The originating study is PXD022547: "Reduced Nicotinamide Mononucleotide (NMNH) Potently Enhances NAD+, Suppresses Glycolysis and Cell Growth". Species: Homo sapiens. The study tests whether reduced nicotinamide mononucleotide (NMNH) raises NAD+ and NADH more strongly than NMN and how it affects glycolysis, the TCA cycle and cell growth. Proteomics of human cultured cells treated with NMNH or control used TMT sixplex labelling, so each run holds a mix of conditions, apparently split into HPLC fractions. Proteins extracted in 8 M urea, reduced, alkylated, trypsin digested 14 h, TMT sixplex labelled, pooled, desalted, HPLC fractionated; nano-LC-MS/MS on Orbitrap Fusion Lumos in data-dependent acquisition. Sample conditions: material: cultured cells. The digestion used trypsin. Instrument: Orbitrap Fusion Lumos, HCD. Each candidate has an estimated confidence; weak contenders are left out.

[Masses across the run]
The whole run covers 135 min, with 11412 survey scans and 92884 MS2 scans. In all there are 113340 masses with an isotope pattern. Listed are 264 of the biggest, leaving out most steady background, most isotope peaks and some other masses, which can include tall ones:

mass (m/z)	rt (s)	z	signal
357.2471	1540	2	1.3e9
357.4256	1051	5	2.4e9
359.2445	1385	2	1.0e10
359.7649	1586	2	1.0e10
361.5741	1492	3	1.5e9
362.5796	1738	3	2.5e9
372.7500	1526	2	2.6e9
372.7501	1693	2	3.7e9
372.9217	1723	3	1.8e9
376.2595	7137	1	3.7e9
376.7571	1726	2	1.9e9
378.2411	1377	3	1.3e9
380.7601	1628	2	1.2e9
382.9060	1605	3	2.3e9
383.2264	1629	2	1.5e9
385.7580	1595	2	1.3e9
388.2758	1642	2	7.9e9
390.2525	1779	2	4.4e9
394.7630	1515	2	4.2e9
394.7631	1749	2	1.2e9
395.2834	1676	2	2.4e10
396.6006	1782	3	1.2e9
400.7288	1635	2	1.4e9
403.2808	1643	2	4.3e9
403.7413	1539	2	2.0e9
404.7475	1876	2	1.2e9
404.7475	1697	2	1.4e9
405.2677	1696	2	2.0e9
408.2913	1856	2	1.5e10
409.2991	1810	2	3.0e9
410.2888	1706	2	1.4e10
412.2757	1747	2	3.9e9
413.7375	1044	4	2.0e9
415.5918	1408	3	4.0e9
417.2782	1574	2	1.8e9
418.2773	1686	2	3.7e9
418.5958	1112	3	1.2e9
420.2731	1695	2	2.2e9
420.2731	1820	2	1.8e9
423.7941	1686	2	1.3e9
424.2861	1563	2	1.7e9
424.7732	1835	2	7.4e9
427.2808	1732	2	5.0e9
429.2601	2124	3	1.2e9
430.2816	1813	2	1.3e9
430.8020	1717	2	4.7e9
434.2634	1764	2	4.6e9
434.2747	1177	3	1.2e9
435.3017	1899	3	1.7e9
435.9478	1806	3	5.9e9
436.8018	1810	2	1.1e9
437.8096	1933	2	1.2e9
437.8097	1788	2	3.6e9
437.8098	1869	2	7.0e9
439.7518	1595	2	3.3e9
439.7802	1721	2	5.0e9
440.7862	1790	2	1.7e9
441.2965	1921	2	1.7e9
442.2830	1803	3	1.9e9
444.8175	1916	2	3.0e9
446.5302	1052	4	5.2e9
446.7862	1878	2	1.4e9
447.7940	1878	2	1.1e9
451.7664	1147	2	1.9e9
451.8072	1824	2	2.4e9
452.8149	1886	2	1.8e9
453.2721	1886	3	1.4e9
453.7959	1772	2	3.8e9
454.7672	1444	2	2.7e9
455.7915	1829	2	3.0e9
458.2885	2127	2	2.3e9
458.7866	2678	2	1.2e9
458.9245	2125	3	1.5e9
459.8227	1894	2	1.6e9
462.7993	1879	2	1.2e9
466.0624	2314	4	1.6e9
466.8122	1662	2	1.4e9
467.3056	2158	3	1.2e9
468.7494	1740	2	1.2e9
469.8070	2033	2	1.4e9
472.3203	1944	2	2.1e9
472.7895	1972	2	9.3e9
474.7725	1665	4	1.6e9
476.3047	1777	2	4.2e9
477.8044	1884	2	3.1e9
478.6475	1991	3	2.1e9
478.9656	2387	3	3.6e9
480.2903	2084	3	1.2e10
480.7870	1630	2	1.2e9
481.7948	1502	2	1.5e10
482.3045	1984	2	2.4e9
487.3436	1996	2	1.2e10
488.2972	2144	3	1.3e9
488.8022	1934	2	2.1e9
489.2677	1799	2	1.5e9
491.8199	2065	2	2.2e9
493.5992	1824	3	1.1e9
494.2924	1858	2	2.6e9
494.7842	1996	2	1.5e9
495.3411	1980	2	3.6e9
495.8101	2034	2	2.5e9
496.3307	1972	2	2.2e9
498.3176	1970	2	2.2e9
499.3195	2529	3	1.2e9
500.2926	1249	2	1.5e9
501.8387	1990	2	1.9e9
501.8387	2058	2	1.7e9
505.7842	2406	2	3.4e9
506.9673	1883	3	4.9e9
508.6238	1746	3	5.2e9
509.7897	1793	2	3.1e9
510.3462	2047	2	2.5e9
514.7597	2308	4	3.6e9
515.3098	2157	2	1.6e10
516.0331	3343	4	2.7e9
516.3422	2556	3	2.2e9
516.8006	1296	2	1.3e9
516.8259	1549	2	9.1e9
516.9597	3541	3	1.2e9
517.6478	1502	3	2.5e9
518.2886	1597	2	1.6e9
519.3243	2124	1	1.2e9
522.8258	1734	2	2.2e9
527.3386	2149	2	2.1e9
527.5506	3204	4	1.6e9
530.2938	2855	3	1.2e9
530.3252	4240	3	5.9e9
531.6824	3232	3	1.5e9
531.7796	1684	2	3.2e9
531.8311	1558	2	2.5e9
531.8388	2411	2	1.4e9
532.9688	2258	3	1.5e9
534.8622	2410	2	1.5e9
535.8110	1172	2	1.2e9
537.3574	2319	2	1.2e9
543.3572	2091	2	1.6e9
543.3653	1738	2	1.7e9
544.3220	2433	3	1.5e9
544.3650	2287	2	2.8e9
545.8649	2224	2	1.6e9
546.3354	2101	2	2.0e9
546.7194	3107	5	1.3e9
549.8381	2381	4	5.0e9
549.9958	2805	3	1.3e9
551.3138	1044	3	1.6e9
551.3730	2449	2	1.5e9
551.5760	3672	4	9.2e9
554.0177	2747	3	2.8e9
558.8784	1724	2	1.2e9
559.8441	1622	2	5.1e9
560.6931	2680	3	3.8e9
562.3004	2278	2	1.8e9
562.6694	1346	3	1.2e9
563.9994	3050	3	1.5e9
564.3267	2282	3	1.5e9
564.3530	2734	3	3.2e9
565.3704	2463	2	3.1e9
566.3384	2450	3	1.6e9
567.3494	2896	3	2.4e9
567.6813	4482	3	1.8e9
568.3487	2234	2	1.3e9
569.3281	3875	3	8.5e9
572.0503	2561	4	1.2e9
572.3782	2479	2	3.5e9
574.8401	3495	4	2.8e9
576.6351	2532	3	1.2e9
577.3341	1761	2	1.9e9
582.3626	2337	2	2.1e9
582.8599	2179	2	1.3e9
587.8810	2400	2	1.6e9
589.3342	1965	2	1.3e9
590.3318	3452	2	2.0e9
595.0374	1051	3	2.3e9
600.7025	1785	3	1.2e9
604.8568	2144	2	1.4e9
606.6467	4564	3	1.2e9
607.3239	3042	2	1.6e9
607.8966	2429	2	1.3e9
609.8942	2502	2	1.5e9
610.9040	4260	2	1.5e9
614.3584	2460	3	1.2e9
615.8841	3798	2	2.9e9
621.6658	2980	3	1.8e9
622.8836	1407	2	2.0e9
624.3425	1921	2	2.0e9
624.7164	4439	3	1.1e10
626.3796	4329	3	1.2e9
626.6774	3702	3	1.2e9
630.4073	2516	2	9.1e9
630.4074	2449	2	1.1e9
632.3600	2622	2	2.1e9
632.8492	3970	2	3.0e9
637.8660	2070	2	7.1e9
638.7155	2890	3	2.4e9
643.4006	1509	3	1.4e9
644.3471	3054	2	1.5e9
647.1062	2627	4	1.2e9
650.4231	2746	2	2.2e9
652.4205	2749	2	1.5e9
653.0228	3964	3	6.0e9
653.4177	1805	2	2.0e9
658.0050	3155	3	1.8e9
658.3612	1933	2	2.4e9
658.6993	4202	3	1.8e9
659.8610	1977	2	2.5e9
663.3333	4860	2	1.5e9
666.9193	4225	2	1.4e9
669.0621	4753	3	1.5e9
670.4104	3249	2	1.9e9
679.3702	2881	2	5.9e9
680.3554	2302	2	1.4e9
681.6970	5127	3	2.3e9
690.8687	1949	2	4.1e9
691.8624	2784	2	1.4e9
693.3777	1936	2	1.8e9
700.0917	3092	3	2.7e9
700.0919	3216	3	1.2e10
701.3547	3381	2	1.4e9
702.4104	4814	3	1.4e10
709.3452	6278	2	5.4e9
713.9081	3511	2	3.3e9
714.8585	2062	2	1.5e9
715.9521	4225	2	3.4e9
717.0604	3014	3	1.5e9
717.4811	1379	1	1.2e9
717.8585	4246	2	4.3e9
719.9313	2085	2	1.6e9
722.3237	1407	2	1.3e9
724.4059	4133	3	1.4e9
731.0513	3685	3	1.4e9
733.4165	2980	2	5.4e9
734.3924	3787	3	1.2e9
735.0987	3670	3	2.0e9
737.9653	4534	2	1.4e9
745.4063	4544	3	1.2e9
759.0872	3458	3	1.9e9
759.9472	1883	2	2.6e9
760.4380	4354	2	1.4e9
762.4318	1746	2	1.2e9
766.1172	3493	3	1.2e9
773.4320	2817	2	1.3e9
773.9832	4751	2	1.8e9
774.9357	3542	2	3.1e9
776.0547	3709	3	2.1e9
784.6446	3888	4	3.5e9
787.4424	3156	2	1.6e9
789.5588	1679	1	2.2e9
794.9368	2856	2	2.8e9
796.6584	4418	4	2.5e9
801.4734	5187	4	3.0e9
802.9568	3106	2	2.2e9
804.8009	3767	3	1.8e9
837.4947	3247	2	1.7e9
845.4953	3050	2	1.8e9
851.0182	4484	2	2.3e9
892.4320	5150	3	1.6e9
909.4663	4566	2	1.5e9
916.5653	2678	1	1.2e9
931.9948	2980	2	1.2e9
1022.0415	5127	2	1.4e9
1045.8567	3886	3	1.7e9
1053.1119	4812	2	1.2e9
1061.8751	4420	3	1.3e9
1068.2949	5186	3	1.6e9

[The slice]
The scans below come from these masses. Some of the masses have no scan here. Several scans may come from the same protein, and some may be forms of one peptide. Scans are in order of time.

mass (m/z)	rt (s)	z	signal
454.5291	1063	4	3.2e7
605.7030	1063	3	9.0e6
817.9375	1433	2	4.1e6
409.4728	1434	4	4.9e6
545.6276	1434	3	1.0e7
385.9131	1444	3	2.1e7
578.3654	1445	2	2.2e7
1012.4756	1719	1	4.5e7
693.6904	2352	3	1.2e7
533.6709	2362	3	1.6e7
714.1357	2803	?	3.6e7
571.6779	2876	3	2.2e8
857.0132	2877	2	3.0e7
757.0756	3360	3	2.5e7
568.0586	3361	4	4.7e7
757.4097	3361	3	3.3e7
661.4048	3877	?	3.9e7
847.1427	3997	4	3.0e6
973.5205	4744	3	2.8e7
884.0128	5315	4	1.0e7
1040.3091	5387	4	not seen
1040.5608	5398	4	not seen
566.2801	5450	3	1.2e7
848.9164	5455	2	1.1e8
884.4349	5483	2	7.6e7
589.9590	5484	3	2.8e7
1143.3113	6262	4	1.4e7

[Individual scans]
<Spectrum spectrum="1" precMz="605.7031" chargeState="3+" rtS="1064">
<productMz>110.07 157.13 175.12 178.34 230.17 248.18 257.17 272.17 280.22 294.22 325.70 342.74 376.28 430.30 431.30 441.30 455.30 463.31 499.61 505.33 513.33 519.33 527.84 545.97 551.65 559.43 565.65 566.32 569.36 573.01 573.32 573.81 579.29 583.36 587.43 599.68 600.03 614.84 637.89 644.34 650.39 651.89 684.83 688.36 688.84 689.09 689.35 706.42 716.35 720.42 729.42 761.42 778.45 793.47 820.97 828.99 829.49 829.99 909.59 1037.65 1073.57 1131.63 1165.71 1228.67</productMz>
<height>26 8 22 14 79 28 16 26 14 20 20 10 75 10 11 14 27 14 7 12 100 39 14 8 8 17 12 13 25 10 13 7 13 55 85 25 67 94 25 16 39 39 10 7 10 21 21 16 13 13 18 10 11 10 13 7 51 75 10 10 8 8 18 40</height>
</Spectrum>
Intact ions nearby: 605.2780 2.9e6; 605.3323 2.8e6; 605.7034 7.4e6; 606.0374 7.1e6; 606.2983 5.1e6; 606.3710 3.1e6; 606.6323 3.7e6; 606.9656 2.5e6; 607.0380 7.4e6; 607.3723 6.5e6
Match: (+229.16)-K(+229.16)PPQQQHHK(+229.16) (0.99)
What each peak is:
- 110.07: imm. H
- 230.17: intact tag
- 257.17: y2++
- 294.22: b1++
- 325.70: y3++
- 342.74: b2++
- 376.28: y1+
- 455.30: b4++
- 513.33: y2+
- 519.33: b5++
- 559.43: a1+
- 566.32: y7++
- 583.36: b6++
- 587.43: b1+
- 600.03: parent-NH3+++
- 614.84: y8++
- 650.39: y3+
- 651.89: b7++
- 716.35: int PPQQQH
- 720.42: b8++
- 761.42: y4-NH3+
- 778.45: y4+
- 909.59: b4+
- 1037.65: b5+
- 1131.63: y7+
- 1165.71: b6+
- 1228.67: y8+

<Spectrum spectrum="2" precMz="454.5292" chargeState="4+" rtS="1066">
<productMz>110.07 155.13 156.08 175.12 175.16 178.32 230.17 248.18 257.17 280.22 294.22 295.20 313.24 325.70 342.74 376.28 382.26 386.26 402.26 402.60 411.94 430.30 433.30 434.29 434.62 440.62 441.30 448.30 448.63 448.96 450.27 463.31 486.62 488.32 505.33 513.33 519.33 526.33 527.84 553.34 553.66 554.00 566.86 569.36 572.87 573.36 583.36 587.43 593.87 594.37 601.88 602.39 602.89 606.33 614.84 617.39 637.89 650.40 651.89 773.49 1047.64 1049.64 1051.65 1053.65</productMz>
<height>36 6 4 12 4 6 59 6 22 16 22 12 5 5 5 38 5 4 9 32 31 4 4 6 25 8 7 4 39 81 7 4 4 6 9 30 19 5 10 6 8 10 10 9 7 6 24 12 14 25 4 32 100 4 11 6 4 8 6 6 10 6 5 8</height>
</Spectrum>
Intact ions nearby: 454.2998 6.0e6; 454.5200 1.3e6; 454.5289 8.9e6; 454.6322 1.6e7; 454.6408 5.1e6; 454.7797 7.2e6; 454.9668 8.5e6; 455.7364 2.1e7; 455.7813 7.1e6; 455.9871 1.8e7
The same neutral mass as scan 1, at another charge and at about the same time. Shared peaks include scan 1's b6++, b7++, y1+, y2+, y2++, y3+, y3++ and y8++.
Match: (+229.16)-K(+229.16)PPQQQHHK(+229.16) (0.99)
What each peak is:
- 110.07: imm. H
- 230.17: intact tag
- 257.17: y2++
- 294.22: b1++
- 325.70: y3++
- 342.74: b2++
- 376.28: y1+
- 382.26: b3-H2O++
- 450.27: parent-NH3++++
- 513.33: y2+
- 519.33: b5++
- 583.36: b6++
- 587.43: b1+
- 606.33: y8-NH3++
- 614.84: y8++
- 650.40: y3+
- 651.89: b7++

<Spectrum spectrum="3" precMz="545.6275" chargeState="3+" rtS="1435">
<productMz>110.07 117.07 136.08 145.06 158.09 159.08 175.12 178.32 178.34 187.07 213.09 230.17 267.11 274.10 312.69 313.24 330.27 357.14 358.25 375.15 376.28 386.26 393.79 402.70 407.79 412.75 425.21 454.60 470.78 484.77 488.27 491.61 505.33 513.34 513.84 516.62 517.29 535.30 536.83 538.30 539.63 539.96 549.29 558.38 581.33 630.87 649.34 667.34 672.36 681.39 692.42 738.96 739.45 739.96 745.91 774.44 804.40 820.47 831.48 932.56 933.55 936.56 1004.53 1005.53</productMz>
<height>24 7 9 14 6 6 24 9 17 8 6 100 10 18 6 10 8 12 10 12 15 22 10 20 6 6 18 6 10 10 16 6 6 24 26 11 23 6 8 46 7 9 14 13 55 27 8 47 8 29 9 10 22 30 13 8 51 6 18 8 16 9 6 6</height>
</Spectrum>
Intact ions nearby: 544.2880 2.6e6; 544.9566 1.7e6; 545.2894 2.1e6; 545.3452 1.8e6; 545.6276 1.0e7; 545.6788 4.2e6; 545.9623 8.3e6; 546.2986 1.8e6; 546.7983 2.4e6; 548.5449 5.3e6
Match: SGETVK(+229.16)HEISYR (0.99)
What each peak is:
- 110.07: imm. H
- 117.07: a2+
- 136.08: imm. Y
- 145.06: b2+
- 158.09: y1-NH3+
- 159.08: int GE-CO
- 175.12: y1+
- 187.07: int GE
- 230.17: intact tag
- 267.11: int HE
- 274.10: b3+
- 357.14: b4-H2O+
- 375.15: b4+
- 402.70: y6++
- 425.21: y3+
- 454.60: y9+++
- 484.77: b7++
- 516.62: y11+++
- 538.30: y4+
- 539.63: parent-H2O+++
- 539.96: parent-H2O+++ 13C
- 549.29: b8++
- 558.38: int TVK(+229.16)
- 581.33: y7++
- 630.87: y8++
- 649.34: y5-H2O+
- 667.34: y5+
- 681.39: y9++
- 745.91: y10++
- 804.40: y6+
- 831.48: b6+

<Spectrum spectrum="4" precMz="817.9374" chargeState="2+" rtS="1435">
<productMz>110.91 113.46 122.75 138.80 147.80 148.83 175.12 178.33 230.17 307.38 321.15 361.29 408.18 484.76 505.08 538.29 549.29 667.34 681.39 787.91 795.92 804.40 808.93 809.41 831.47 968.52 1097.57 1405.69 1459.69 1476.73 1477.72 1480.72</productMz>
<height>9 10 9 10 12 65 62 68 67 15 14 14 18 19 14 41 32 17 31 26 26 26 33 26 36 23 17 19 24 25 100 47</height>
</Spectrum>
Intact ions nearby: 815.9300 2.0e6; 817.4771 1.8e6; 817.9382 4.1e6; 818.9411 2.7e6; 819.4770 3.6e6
Same neutral mass as scan 3, in a different charge state and at about the same time. Recurring here: that scan's b6+, b7++, b8++, y1+, y4+, y5+, y6+ and y9++.
Match: SGETVK(+229.16)HEISYR (0.75)
What each peak is:
- 175.12: y1+
- 230.17: intact tag
- 321.15: y2-NH3+
- 408.18: y3-NH3+
- 484.76: b7++
- 538.29: y4+
- 549.29: b8++
- 667.34: y5+
- 681.39: y9++
- 804.40: y6+
- 808.93: parent-H2O++
- 809.41: parent-NH3++
- 831.47: b6+
- 968.52: b7+
- 1097.57: b8+

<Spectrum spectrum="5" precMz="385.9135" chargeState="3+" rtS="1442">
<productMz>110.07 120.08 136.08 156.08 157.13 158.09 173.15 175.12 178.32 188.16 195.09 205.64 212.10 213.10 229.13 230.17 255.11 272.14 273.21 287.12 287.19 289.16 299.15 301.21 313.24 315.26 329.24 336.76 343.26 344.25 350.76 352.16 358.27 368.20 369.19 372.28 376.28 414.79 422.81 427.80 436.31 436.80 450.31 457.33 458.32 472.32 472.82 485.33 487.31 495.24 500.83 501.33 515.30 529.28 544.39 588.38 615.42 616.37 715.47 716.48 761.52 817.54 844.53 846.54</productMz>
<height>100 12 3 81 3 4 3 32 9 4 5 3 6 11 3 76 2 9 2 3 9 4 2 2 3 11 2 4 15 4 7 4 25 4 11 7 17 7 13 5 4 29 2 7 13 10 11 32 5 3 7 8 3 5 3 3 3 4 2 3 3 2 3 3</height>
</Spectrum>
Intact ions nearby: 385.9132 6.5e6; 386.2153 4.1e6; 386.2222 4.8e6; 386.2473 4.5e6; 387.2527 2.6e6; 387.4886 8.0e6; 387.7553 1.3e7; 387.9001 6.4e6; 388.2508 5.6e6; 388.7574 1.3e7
Match: (+229.16)-LK(+229.16)ATAGH (0.90)
What each peak is:
- 110.07: imm. H
- 156.08: y1+
- 195.09: y2-H2O+
- 213.10: y2+
- 230.17: intact tag
- 315.26: a1+
- 343.26: b1+
- 350.76: b2++
- 427.80: b4-H2O++
- 436.80: b4++
- 472.32: b5++
- 472.82: b5++ 13C
- 500.83: b6++
- 501.33: b6++ 13C

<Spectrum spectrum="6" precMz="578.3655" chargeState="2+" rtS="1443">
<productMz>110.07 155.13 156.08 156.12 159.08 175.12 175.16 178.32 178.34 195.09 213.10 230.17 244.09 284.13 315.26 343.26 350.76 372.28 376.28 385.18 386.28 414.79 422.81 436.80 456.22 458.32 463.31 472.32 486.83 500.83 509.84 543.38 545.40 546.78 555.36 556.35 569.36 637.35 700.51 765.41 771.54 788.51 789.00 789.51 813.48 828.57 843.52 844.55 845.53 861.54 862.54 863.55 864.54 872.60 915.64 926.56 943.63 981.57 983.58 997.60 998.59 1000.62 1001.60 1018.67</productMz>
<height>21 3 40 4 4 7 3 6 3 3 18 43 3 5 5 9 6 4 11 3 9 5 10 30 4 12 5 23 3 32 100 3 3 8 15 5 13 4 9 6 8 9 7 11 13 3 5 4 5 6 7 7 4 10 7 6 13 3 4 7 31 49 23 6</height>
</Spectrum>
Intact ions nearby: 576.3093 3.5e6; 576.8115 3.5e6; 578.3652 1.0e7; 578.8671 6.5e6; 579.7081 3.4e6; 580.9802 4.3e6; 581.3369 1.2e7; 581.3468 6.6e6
Same neutral mass as scan 5, in a different charge state and at about the same time. Recurring here: that scan's b1+, b4++, b5++, b6++, y1+ and y2+.
Match: (+229.16)-LK(+229.16)ATAGH (0.99)
What each peak is:
- 110.07: imm. H
- 156.08: y1+
- 195.09: y2-H2O+
- 213.10: y2+
- 230.17: intact tag
- 284.13: y3+
- 315.26: a1+
- 343.26: b1+
- 385.18: y4+
- 436.80: b4++
- 456.22: y5+
- 463.31: b5-H2O++
- 472.32: b5++
- 500.83: b6++
- 569.36: parent-H2O++
- 700.51: b2+
- 771.54: b3+
- 813.48: y6+
- 872.60: b4+
- 915.64: a5+
- 943.63: b5+

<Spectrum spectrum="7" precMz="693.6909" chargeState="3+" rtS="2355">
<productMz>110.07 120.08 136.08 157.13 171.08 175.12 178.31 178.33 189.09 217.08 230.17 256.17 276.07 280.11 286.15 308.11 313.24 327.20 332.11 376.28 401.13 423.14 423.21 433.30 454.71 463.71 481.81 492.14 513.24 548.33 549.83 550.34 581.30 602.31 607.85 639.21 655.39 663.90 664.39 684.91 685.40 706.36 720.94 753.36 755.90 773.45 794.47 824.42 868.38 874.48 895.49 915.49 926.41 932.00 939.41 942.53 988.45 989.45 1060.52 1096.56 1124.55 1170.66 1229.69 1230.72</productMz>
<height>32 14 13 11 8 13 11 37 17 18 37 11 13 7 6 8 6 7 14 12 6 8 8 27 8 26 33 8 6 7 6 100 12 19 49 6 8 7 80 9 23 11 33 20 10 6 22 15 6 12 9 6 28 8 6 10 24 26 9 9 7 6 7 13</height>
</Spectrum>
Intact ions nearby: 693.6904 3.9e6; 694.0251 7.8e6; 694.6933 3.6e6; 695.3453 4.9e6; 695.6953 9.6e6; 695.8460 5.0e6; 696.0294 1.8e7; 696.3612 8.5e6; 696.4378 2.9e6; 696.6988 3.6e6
Match: SEDC(+57.02)FILDHGK(+229.16)DGK(+229.16) (0.99)
What each peak is:
- 110.07: imm. H
- 120.08: imm. F
- 189.09: a2+
- 217.08: b2+
- 230.17: intact tag
- 276.07: int DC(+57.02)
- 280.11: int C(+57.02)F-CO
- 308.11: int C(+57.02)F
- 332.11: b3+
- 376.28: y1+
- 433.30: y2+
- 481.81: y5++
- 492.14: b4+
- 548.33: y3+
- 550.34: y6++
- 607.85: y7++
- 639.21: b5+
- 655.39: y8-H2O++
- 664.39: y8++
- 720.94: y9++
- 794.47: y10++
- 932.00: y12++

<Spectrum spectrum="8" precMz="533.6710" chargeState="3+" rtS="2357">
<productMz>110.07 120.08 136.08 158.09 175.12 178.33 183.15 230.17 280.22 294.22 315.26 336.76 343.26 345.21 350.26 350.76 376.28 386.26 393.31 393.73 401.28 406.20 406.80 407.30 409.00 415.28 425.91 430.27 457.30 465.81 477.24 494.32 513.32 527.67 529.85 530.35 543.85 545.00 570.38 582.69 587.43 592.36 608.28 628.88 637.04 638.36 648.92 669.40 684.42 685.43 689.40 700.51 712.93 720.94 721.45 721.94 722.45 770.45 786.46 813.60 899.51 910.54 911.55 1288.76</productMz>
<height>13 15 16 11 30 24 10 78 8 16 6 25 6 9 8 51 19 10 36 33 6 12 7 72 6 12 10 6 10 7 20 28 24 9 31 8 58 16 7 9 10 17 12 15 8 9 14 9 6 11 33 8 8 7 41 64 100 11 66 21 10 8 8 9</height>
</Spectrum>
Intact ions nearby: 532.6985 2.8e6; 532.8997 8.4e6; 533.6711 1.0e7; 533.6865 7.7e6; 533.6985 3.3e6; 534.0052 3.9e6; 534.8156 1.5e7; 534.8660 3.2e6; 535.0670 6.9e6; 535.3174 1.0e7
Match: (+229.16)-LK(+229.16)LQVTPEGR (0.90)
What each peak is:
- 158.09: y1-NH3+
- 175.12: y1+
- 230.17: intact tag
- 315.26: a1+
- 343.26: b1+
- 350.76: b2++
- 407.30: b3++
- 527.67: parent-H2O+++
- 628.88: y9++
- 700.51: b2+
- 813.60: b3+

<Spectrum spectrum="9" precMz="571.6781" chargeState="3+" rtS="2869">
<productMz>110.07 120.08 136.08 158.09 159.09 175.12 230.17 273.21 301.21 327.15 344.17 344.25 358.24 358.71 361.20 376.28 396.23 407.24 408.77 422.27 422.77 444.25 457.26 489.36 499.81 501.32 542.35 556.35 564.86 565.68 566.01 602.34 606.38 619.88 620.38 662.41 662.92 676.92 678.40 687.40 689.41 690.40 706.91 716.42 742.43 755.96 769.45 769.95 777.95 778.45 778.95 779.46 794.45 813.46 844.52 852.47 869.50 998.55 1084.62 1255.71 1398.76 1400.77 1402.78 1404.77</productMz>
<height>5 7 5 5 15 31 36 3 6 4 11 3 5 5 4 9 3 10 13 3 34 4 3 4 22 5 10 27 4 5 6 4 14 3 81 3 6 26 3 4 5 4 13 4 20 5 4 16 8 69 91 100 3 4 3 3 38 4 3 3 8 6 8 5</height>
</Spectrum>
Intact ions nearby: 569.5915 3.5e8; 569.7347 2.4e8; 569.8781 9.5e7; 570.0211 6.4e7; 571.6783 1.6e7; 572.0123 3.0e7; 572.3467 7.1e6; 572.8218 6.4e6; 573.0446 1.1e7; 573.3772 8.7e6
Match: (+229.16)-AGK(+229.16)EPGLQIWR (0.99)
What each peak is:
- 158.09: y1-NH3+
- 159.09: imm. W
- 175.12: y1+
- 230.17: intact tag
- 273.21: a1+
- 301.21: b1+
- 344.17: y2-NH3+
- 358.24: b3++
- 361.20: y2+
- 396.23: int PGLQ
- 422.77: b4++
- 457.26: y3-NH3+
- 499.81: b6++
- 556.35: b7++
- 565.68: parent-H2O+++
- 566.01: parent-NH3+++
- 602.34: y4+
- 620.38: b8++
- 676.92: b9++
- 678.40: y9++
- 706.91: y10++
- 844.52: b4+
- 852.47: y7-NH3+
- 869.50: y7+
- 998.55: y8+

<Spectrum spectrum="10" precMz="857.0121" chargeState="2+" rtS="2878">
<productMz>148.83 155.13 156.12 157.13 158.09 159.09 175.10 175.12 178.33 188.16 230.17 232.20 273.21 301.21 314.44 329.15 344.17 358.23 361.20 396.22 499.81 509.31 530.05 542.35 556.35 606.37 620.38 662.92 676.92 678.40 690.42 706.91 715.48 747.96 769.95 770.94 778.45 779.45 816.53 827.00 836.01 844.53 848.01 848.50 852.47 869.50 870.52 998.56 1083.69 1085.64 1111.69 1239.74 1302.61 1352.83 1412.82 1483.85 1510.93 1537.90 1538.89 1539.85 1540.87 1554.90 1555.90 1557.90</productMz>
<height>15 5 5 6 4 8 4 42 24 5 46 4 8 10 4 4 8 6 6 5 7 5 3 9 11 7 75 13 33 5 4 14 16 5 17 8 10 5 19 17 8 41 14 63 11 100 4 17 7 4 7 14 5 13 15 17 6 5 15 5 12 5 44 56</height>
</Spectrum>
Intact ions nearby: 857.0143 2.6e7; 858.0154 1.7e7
The same neutral mass as scan 9, in a different charge state and at about the same time. Shared peaks include that scan's b7++, b8++, b9++, y1+, y2+, y7+, y9++ and y10++.
Match: (+229.16)-AGK(+229.16)EPGLQIWR (0.99)
What each peak is:
- 158.09: y1-NH3+
- 159.09: imm. W
- 175.12: y1+
- 230.17: intact tag
- 273.21: a1+
- 301.21: b1+
- 344.17: y2-NH3+
- 358.23: b2+
- 361.20: y2+
- 396.22: int PGLQ
- 499.81: b6++
- 509.31: int PGLQI
- 556.35: b7++
- 620.38: b8++
- 676.92: b9++
- 678.40: y9++
- 706.91: y10++
- 715.48: b3+
- 769.95: b10++
- 816.53: a4+
- 844.53: b4+
- 848.01: parent-H2O++
- 848.50: parent-NH3++
- 852.47: y7-NH3+
- 869.50: y7+
- 1083.69: a7+
- 1111.69: b7+
- 1239.74: b8+
- 1352.83: b9+
- 1412.82: y10+
- 1538.89: b10+

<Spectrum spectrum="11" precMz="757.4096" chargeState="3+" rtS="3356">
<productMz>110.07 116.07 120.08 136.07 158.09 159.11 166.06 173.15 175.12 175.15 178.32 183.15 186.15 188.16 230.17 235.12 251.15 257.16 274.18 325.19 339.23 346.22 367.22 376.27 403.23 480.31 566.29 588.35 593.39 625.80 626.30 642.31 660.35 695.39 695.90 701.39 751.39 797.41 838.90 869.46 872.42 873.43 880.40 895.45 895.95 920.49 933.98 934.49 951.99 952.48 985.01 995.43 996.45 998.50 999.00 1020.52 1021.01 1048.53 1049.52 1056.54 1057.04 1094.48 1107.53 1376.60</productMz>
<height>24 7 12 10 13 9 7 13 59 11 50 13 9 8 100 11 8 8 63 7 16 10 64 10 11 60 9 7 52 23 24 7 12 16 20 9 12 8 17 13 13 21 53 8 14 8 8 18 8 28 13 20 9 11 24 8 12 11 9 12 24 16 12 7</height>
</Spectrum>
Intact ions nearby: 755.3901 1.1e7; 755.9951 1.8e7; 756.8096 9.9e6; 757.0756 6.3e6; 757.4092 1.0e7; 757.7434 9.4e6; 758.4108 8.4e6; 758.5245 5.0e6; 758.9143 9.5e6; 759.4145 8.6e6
Match: (+229.16)-HLLPLTDRVDSFNEEVR isolated at M+1 (0.99)
What each peak is:
- 110.07: imm. H
- 120.08: imm. F
- 158.09: y1-NH3+
- 175.12: y1+
- 230.17: intact tag
- 257.16: y2-NH3+
- 274.18: y2+
- 339.23: a1+
- 367.22: b1+
- 403.23: y3+
- 480.31: b2+
- 588.35: b8++
- 593.39: b3+
- 625.80: y10++
- 626.30: y10++ 13C
- 695.39: b10++
- 695.90: b10++ 13C
- 751.39: parent-NH3+++
- 838.90: y14++
- 869.46: b13++
- 880.40: y7+
- 895.45: y15++
- 895.95: y15++ 13C
- 933.98: b14++
- 934.49: b14++ 13C
- 951.99: y16++
- 952.48: y16++ 13C
- 995.43: y8+
- 998.50: b15++
- 999.00: b15++ 13C
- 1094.48: y9+

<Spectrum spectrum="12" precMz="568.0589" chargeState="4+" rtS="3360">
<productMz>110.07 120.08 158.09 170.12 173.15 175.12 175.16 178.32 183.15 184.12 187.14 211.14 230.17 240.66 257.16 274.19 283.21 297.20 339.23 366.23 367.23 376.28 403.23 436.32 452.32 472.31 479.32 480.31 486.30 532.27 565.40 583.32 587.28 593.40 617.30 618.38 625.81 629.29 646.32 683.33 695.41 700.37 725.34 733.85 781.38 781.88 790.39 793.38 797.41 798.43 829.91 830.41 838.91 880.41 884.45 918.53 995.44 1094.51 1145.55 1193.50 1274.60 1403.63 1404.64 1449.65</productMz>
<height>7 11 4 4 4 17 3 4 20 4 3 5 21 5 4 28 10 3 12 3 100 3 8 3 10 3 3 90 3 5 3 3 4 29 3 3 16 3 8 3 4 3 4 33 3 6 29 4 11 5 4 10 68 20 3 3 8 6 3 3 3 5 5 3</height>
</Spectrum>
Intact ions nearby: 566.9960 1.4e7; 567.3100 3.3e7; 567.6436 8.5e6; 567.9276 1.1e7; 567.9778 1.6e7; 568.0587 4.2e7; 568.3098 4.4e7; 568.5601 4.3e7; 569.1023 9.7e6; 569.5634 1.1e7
Match: (+229.16)-HLLPLTDRVDSFNEEVR (0.99)
What each peak is:
- 110.07: imm. H
- 120.08: imm. F
- 158.09: y1-NH3+
- 175.12: y1+
- 183.15: int LP-CO
- 184.12: b1++
- 211.14: int LP
- 230.17: intact tag
- 240.66: b2++
- 257.16: y2-NH3+
- 274.19: y2+
- 297.20: b3++
- 339.23: a1+
- 367.23: b1+
- 403.23: y3+
- 452.32: a2+
- 480.31: b2+
- 532.27: y4+
- 565.40: a3+
- 583.32: int PLTDR
- 593.40: b3+
- 617.30: y10-NH3++
- 625.81: y10++
- 629.29: y5-NH3+
- 646.32: y5+
- 683.33: y11++
- 695.41: b10++
- 725.34: y12-NH3++
- 733.85: y12++
- 781.38: y13-H2O++
- 781.88: y13-NH3++
- 790.39: y13++
- 793.38: y6+
- 829.91: y14-H2O++
- 830.41: y14-NH3++
- 838.91: y14++
- 880.41: y7+
- 995.44: y8+
- 1094.51: y9+
- 1449.65: y12-NH3+

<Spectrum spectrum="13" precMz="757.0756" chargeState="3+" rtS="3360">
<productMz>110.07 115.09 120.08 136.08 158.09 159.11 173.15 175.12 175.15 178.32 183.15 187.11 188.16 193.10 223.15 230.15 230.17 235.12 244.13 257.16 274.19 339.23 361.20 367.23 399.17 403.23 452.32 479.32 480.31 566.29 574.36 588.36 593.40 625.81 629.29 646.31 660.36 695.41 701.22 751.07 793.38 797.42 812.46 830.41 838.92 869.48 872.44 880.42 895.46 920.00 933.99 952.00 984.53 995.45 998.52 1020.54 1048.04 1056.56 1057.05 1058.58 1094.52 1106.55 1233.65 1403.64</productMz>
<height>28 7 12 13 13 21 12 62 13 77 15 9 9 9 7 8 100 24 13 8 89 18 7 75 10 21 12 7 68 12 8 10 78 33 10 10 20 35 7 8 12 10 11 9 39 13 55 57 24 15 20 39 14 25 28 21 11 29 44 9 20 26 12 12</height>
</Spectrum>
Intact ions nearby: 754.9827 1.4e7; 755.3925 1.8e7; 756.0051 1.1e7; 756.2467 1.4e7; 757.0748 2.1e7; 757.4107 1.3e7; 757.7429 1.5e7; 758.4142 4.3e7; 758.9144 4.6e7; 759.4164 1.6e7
Same neutral mass as scan 12, in a different charge state and at about the same time. Recurring here: scan 12's y3+, y5+, y6+, y7+, y8+, y9+, y10++ and y14++.
Match: (+229.16)-HLLPLTDRVDSFNEEVR (0.99)
What each peak is:
- 110.07: imm. H
- 120.08: imm. F
- 158.09: y1-NH3+
- 175.12: y1+
- 230.17: intact tag
- 257.16: y2-NH3+
- 274.19: y2+
- 339.23: a1+
- 367.23: b1+
- 403.23: y3+
- 452.32: a2+
- 480.31: b2+
- 588.36: b8++
- 593.40: b3+
- 625.81: y10++
- 629.29: y5-NH3+
- 646.31: y5+
- 695.41: b10++
- 751.07: parent-H2O+++
- 793.38: y6+
- 812.46: b12++
- 830.41: y14-NH3++
- 838.92: y14++
- 869.48: b13++
- 880.42: y7+
- 895.46: y15++
- 933.99: b14++
- 952.00: y16++
- 995.45: y8+
- 998.52: b15++
- 1048.04: b16++
- 1094.52: y9+

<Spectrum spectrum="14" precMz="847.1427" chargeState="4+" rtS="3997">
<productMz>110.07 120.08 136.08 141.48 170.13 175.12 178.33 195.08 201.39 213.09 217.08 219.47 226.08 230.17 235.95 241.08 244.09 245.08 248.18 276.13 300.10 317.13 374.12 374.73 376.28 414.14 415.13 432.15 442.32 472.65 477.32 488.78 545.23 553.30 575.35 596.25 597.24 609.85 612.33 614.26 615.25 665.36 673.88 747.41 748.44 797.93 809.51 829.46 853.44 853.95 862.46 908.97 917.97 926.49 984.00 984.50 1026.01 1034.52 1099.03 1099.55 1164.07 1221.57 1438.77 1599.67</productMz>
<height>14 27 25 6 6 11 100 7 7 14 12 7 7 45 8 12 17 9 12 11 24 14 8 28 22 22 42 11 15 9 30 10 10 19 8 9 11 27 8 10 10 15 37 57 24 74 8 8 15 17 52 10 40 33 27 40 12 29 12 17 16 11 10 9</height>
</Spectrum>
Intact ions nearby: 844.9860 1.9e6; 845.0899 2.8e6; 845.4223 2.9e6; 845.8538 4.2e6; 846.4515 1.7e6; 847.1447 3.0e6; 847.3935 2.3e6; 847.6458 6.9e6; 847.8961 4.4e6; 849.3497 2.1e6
Match: QGMDLSANQDEETDQETFQLEIDRDTK(+229.16) (0.99)
What each peak is:
- 120.08: imm. F
- 217.08: int TD
- 230.17: intact tag
- 244.09: int QD
- 245.08: int DE
- 276.13: int FQ
- 300.10: b3-NH3+
- 317.13: b3+
- 374.12: int DEE
- 374.73: y4++
- 376.28: y1+
- 414.14: b4-H2O+
- 415.13: b4-NH3+
- 432.15: b4+
- 477.32: y2+
- 488.78: y6++
- 545.23: b5+
- 553.30: y7++
- 609.85: y8++
- 614.26: b6-H2O+
- 615.25: b6-NH3+
- 665.36: y9-NH3++
- 673.88: y9++
- 747.41: y10++
- 797.93: y11++
- 853.44: y12-H2O++
- 853.95: y12-NH3++
- 862.46: y12++
- 917.97: y13-NH3++
- 926.49: y13++
- 984.00: y14++
- 984.50: y14++ 13C
- 1026.01: y15-NH3++
- 1034.52: y15++
- 1099.03: y16++

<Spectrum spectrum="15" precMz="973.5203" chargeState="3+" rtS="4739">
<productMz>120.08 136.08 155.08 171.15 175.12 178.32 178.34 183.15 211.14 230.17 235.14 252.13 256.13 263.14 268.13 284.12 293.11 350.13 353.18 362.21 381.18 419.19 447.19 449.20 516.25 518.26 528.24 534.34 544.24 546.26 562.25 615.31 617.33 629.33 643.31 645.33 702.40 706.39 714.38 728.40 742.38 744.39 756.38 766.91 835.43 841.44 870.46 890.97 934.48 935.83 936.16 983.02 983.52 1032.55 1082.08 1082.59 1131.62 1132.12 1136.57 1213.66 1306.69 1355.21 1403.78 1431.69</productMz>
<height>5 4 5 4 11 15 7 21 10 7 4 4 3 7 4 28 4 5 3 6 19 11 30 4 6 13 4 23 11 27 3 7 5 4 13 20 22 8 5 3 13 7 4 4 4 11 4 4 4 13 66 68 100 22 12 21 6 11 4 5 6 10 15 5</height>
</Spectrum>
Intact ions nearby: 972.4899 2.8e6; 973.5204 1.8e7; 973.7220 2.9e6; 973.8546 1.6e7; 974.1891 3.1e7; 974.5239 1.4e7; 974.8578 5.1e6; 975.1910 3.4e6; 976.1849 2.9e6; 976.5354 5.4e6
Match: LPPGEYVVVPSTFEPNK(+229.16)EGDFVLR (0.99)
What each peak is:
- 120.08: imm. F
- 136.08: imm. Y
- 175.12: y1+
- 183.15: a2+
- 211.14: b2+
- 230.17: intact tag
- 252.13: int PPG
- 284.12: int PGE
- 350.13: int GEY
- 362.21: int YVV
- 381.18: int PPGE
- 419.19: int GDFV
- 447.19: int PGEY
- 449.20: int GEYV
- 534.34: y4+
- 544.24: int PPGEY
- 546.26: int PGEYV
- 562.25: int PSTFE
- 643.31: int PPGEYV
- 645.33: int PGEYVV
- 702.40: y10++
- 706.39: y6+
- 728.40: a7+
- 756.38: b7+
- 766.91: y11++
- 835.43: y7+
- 890.97: y13++
- 934.48: y14++
- 935.83: y23+++
- 983.02: y15++
- 983.52: y15++ 13C
- 1032.55: y16++
- 1082.08: y17++
- 1082.59: y17++ 13C
- 1131.62: y18++
- 1132.12: y18++ 13C
- 1403.78: y10+

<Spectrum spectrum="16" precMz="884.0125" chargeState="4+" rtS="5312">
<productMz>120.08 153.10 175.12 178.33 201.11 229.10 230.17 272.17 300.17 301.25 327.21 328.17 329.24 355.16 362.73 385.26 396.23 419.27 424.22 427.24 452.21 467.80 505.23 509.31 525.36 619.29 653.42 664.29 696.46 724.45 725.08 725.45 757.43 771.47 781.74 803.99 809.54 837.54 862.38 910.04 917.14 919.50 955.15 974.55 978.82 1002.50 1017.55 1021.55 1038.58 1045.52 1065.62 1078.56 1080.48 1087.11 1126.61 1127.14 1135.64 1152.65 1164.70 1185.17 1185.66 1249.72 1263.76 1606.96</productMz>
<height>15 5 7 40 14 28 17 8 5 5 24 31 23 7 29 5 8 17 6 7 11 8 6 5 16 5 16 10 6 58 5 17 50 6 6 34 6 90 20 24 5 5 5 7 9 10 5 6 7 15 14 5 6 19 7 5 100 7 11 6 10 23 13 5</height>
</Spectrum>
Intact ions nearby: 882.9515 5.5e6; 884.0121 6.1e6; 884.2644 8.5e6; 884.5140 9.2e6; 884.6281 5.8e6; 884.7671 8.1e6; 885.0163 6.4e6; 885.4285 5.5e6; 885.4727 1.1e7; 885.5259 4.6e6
Match: (+229.16)-VPVQALPMVVPPQEPDK(+229.16)PPANVATTLPIR (0.99)
What each peak is:
- 175.12: y1+
- 201.11: int PM-CO
- 229.10: int PM
- 230.17: intact tag
- 301.25: a1+
- 328.17: int PMV
- 329.24: b1+
- 355.16: int PQE
- 385.26: y3+
- 396.23: int PVQA
- 427.24: int PMVV
- 452.21: int PPQE
- 509.31: int PVQAL
- 525.36: b3+
- 653.42: b4+
- 664.29: int PPQEPD
- 696.46: a5+
- 724.45: b5+
- 725.08: y18+++
- 757.43: y19+++
- 771.47: y7+
- 803.99: y13++
- 809.54: a6+
- 837.54: b6+
- 910.04: y15++
- 974.55: y16++
- 1038.58: y17++
- 1065.62: b8+
- 1087.11: y18++
- 1135.64: y19++
- 1164.70: b9+
- 1185.17: y20++
- 1249.72: y12+
- 1263.76: b10+

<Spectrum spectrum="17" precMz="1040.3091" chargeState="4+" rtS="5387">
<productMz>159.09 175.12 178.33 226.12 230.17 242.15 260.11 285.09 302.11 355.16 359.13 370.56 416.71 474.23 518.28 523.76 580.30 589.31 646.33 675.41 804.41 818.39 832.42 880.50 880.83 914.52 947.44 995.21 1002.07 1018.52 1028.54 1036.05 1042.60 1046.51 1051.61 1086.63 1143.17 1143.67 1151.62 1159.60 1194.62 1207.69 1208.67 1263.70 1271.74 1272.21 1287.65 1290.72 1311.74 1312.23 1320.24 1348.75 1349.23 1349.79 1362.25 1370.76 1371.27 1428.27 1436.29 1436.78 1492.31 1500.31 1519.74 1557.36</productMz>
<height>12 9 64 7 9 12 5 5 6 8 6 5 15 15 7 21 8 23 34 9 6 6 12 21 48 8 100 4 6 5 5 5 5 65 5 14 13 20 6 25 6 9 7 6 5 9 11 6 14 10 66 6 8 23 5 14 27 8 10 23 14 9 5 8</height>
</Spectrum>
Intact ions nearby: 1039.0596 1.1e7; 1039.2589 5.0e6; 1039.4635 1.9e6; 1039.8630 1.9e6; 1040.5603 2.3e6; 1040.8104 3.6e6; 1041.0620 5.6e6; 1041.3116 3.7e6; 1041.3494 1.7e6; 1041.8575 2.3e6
Match: (+229.16)-GSGSAGWDVIQMTPQEIAVNLRPGDK(+229.16)TTFQLQVR (0.90)
What each peak is:
- 159.09: imm. W
- 175.12: y1+
- 226.12: int PQ
- 230.17: intact tag
- 242.15: int IQ
- 260.11: int QM
- 302.11: int WD
- 355.16: int PQE
- 359.13: int GWD
- 518.28: b4+
- 589.31: b5+
- 646.33: b6+
- 675.41: y9++
- 804.41: a7+
- 832.42: b7+
- 880.50: y21+++
- 880.83: y21+++ 13C
- 947.44: b8+
- 1018.52: a9+
- 1036.05: parent-NH3++++
- 1042.60: y16-NH3++
- 1046.51: b9+
- 1086.63: y17++
- 1143.17: y18++
- 1143.67: y18++ 13C
- 1159.60: b10+
- 1207.69: y19++
- 1287.65: b11+
- 1311.74: y21-NH3++
- 1320.24: y21++
- 1362.25: y22-NH3++
- 1370.76: y22++
- 1371.27: y22++ 13C
- 1436.29: y23++
- 1436.78: y23++ 13C
- 1500.31: y24++
- 1519.74: b13+

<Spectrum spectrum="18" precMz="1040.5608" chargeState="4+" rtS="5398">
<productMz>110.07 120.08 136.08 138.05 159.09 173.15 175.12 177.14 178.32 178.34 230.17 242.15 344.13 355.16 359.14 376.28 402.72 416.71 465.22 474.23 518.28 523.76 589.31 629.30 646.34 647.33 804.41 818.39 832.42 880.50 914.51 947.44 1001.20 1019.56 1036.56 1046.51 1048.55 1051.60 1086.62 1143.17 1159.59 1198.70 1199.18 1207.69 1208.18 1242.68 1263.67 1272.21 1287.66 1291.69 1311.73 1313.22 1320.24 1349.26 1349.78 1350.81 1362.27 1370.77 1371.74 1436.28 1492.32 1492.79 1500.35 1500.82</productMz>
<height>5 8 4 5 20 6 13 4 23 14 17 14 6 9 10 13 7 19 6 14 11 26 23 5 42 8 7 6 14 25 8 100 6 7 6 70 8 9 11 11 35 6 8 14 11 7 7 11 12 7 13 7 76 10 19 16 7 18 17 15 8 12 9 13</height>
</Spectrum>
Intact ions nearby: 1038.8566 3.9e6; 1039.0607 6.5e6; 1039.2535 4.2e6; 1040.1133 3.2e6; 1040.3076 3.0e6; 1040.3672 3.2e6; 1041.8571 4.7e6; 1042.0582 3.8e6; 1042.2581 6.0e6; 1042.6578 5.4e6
Match: (+229.16)-GSGSAGWDVIQMTPQEIAVNLRPGDK(+229.16)TTFQLQVR isolated at M+1 (0.90)
What each peak is:
- 120.08: imm. F
- 159.09: imm. W
- 175.12: y1+
- 230.17: intact tag
- 242.15: int IQ
- 355.16: int PQE
- 359.14: int GWD
- 518.28: b4+
- 589.31: b5+
- 646.34: b6+
- 804.41: a7+
- 832.42: b7+
- 880.50: y21+++
- 947.44: b8+
- 1046.51: b9+
- 1086.62: y17++
- 1143.17: y18++
- 1159.59: b10+
- 1199.18: y19-NH3++
- 1207.69: y19++
- 1287.66: b11+
- 1311.73: y21-NH3++
- 1320.24: y21++
- 1370.77: y22++
- 1436.28: y23++

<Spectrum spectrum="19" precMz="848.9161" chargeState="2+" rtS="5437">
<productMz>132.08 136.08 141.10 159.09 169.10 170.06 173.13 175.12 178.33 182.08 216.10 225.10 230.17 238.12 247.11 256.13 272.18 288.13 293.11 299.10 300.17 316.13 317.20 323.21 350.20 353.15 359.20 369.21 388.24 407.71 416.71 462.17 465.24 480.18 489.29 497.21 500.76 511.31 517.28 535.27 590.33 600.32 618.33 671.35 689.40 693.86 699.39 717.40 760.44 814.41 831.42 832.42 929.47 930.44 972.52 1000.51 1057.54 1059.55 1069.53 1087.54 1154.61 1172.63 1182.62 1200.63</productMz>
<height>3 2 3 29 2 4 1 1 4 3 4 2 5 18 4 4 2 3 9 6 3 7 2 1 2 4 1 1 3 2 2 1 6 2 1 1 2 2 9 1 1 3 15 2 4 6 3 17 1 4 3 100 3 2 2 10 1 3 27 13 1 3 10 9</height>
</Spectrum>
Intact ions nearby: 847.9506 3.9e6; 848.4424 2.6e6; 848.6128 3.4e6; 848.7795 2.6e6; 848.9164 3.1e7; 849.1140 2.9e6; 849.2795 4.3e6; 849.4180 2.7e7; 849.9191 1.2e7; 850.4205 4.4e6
Match: (+229.16)-SAETVDPASLWEY (0.99)
What each peak is:
- 136.08: imm. Y
- 141.10: int PA-CO
- 159.09: imm. W
- 169.10: int PA
- 182.08: y1+
- 230.17: intact tag
- 238.12: int PAS-H2O
- 256.13: int PAS
- 272.18: int LW-CO
- 288.13: int WE-CO
- 293.11: y2-H2O+
- 300.17: int LW
- 316.13: int WE
- 317.20: b1+
- 369.21: int PASL
- 388.24: b2+
- 489.29: a3+
- 497.21: y3+
- 517.28: b3+
- 590.33: a4+
- 600.32: b4-H2O+
- 618.33: b4+
- 689.40: a5+
- 699.39: b5-H2O+
- 717.40: b5+
- 814.41: b6-H2O+
- 832.42: b6+
- 929.47: b7+
- 972.52: a8+
- 1000.51: b8+
- 1059.55: a9+
- 1069.53: b9-H2O+
- 1087.54: b9+
- 1172.63: a10+
- 1182.62: b10-H2O+
- 1200.63: b10+

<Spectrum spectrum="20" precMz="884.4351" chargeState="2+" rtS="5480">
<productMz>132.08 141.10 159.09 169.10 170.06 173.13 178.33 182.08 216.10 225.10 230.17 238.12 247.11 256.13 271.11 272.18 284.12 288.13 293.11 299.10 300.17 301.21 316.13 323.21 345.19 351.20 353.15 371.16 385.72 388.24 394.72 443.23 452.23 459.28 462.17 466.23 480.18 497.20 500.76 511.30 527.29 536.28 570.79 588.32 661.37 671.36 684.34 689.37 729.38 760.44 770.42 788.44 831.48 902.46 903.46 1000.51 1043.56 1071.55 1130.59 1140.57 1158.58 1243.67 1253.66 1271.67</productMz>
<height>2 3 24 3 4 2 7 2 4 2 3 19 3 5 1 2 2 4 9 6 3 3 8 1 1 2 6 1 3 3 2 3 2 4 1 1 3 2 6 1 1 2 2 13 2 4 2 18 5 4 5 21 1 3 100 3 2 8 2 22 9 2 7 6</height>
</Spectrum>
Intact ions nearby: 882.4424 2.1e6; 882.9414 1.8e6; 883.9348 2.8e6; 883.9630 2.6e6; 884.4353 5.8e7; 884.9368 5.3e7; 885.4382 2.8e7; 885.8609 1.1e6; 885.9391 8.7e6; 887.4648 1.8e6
Compared with scan 19, the neutral mass is about 71.04 Da heavier. Shared peaks include scan 19's y1+ and y3+. Moved by the same mass: scan 19's b1+ to 388.24 (b2+ here), b2+ to 459.28 (b3+ here), b3+ to 588.32 (b4+ here), b4+ to 689.37 (b5+ here), b5+ to 788.44 (b6+ here).
Match: (+229.16)-ASAETVDPASLWEY (0.99)
What each peak is:
- 141.10: int PA-CO
- 159.09: imm. W
- 169.10: int PA
- 182.08: y1+
- 230.17: intact tag
- 238.12: int PAS-H2O
- 256.13: int PAS
- 272.18: int LW-CO
- 284.12: int DPA
- 288.13: int WE-CO
- 293.11: y2-H2O+
- 300.17: int LW
- 301.21: b1+
- 316.13: int WE
- 371.16: int DPAS
- 388.24: b2+
- 459.28: b3+
- 497.20: y3+
- 588.32: b4+
- 661.37: a5+
- 671.36: b5-H2O+
- 684.34: int PASLWE
- 689.37: b5+
- 760.44: a6+
- 770.42: b6-H2O+
- 788.44: b6+
- 903.46: b7+
- 1000.51: b8+
- 1043.56: a9+
- 1071.55: b9+
- 1130.59: a10+
- 1140.57: b10-H2O+
- 1158.58: b10+
- 1243.67: a11+
- 1253.66: b11-H2O+
- 1271.67: b11+

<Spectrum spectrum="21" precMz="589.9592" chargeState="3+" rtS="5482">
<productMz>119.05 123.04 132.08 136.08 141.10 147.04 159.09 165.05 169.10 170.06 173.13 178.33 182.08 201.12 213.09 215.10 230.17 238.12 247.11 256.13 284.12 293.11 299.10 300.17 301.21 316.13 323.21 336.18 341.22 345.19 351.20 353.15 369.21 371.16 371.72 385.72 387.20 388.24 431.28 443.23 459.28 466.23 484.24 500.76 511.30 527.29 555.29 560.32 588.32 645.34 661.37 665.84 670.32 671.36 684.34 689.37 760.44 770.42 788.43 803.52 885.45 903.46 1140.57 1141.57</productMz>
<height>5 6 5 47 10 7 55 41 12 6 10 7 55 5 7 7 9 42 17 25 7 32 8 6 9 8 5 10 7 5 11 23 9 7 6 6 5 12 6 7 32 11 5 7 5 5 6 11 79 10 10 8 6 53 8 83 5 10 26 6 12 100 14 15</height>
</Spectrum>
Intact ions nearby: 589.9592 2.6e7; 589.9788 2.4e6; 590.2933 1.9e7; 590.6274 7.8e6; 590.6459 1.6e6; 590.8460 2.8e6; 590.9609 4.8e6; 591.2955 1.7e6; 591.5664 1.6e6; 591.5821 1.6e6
Same neutral mass as scan 20, at another charge and at about the same time. The peaks in common include that scan's b1+, b2+, b3+, b4+, b5+, b6+, b7+ and y1+.
Match: (+229.16)-ASAETVDPASLWEY (0.99)
What each peak is:
- 136.08: imm. Y
- 141.10: int PA-CO
- 159.09: imm. W
- 169.10: int PA
- 173.13: int TV-CO
- 182.08: y1+
- 201.12: int TV
- 213.09: int DP
- 215.10: int VD
- 230.17: intact tag
- 238.12: int PAS-H2O
- 256.13: int PAS
- 284.12: int DPA
- 293.11: y2-H2O+
- 300.17: int LW
- 301.21: b1+
- 316.13: int WE
- 369.21: int PASL
- 371.16: int DPAS
- 388.24: b2+
- 431.28: a3+
- 459.28: b3+
- 555.29: int PASLW
- 560.32: a4+
- 588.32: b4+
- 661.37: a5+
- 671.36: b5-H2O+
- 684.34: int PASLWE
- 689.37: b5+
- 760.44: a6+
- 770.42: b6-H2O+
- 788.43: b6+
- 885.45: b7-H2O+
- 903.46: b7+
- 1140.57: b10-H2O+
- 1141.57: b10-H2O+ 13C

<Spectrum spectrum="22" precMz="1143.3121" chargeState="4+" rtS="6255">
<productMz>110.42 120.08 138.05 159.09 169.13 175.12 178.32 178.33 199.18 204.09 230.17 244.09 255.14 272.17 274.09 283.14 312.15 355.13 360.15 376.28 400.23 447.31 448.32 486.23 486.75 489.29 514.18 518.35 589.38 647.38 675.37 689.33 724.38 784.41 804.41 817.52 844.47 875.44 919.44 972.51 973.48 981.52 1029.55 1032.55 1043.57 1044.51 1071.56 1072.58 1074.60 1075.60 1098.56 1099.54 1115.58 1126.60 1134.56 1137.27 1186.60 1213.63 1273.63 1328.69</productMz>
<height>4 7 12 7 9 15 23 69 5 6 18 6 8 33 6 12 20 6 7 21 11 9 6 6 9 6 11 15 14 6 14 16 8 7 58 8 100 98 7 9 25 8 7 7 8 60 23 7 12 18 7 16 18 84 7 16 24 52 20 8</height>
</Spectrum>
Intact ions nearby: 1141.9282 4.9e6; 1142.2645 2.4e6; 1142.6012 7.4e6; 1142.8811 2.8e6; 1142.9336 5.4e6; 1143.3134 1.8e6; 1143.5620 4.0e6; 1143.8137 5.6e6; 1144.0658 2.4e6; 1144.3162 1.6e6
Match: (+229.16)-TGTWEAPVDSSTSGLEQDVAQLNIAEQNWSPGQPSFLQPR (0.90)
What each peak is:
- 120.08: imm. F
- 159.09: imm. W
- 175.12: y1+
- 230.17: intact tag
- 244.09: int QD
- 255.14: y2-NH3+
- 272.17: y2+
- 312.15: int PVD
- 400.23: y3+
- 489.29: b3+
- 675.37: b4+
- 804.41: b5+
- 844.47: y7+
- 875.44: b6+
- 1029.55: y9+
- 1043.57: a8+
- 1071.56: b8+
- 1126.60: y10+
- 1186.60: b9+
- 1213.63: y11+
- 1273.63: b10+

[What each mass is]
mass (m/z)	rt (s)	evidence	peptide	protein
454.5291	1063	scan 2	(+229.16)-K(+229.16)PPQQQHHK(+229.16)	ANKRD17
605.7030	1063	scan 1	(+229.16)-K(+229.16)PPQQQHHK(+229.16)	ANKRD17
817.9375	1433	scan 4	SGETVK(+229.16)HEISYR (uncertain)	CASC3, if the peptide is right
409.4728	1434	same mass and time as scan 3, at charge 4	SGETVK(+229.16)HEISYR	CASC3
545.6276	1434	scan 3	SGETVK(+229.16)HEISYR	CASC3
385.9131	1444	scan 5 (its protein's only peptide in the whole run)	(+229.16)-LK(+229.16)ATAGH	EI24 (rests on one peptide)
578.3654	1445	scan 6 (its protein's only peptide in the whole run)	(+229.16)-LK(+229.16)ATAGH	EI24 (rests on one peptide)
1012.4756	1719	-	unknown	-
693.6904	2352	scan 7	SEDC(+57.02)FILDHGK(+229.16)DGK(+229.16)	GSN
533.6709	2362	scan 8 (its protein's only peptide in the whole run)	(+229.16)-LK(+229.16)LQVTPEGR	PLCB1 (rests on one peptide)
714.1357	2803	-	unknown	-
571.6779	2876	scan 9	(+229.16)-AGK(+229.16)EPGLQIWR	GSN
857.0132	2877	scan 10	(+229.16)-AGK(+229.16)EPGLQIWR	GSN
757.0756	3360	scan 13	(+229.16)-HLLPLTDRVDSFNEEVR	ITGB5
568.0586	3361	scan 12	(+229.16)-HLLPLTDRVDSFNEEVR	ITGB5
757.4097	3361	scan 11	(+229.16)-HLLPLTDRVDSFNEEVR isolated at M+1	ITGB5
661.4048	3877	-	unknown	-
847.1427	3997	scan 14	QGMDLSANQDEETDQETFQLEIDRDTK(+229.16)	FSCN1
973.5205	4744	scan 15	LPPGEYVVVPSTFEPNK(+229.16)EGDFVLR	CAPN1
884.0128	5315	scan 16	(+229.16)-VPVQALPMVVPPQEPDK(+229.16)PPANVATTLPIR	ANKRD17
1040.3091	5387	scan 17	(+229.16)-GSGSAGWDVIQMTPQEIAVNLRPGDK(+229.16)TTFQLQVR	ITGB5
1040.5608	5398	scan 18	(+229.16)-GSGSAGWDVIQMTPQEIAVNLRPGDK(+229.16)TTFQLQVR isolated at M+1	ITGB5
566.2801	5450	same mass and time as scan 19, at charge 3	(+229.16)-SAETVDPASLWEY	FSCN1
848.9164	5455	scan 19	(+229.16)-SAETVDPASLWEY	FSCN1
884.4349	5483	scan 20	(+229.16)-ASAETVDPASLWEY	FSCN1
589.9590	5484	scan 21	(+229.16)-ASAETVDPASLWEY	FSCN1
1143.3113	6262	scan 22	(+229.16)-TGTWEAPVDSSTSGLEQDVAQLNIAEQNWSPGQPSFLQPR	CASC3

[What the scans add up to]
- Scans 1, 2 and 16: 2 peptides of Ankyrin repeat domain-containing protein 17 (ANKRD17, O75179). These scans cover residues 65-73 and 747-775 of its 2603 residues.
- Scans 3 and 22: 2 peptides of Protein CASC3 (CASC3, O15234). These scans cover residues 339-350 and 448-487 of its 703 residues. Scan 4 may belong here too.
- Scans 7, 9 and 10: 2 peptides of Gelsolin (GSN, P06396). These scans cover residues 62-72 and 328-341 of its 782 residues.
- Scans 11, 12, 13, 17 and 18: 2 peptides of Integrin beta-5 (ITGB5, P18084). These scans cover residues 98-131 and 219-235 of its 799 residues.
- Scans 14, 19, 20 and 21: 3 peptides of Fascin (FSCN1, Q16658). These scans cover residues 277-303 and 480-493 of its 493 residues.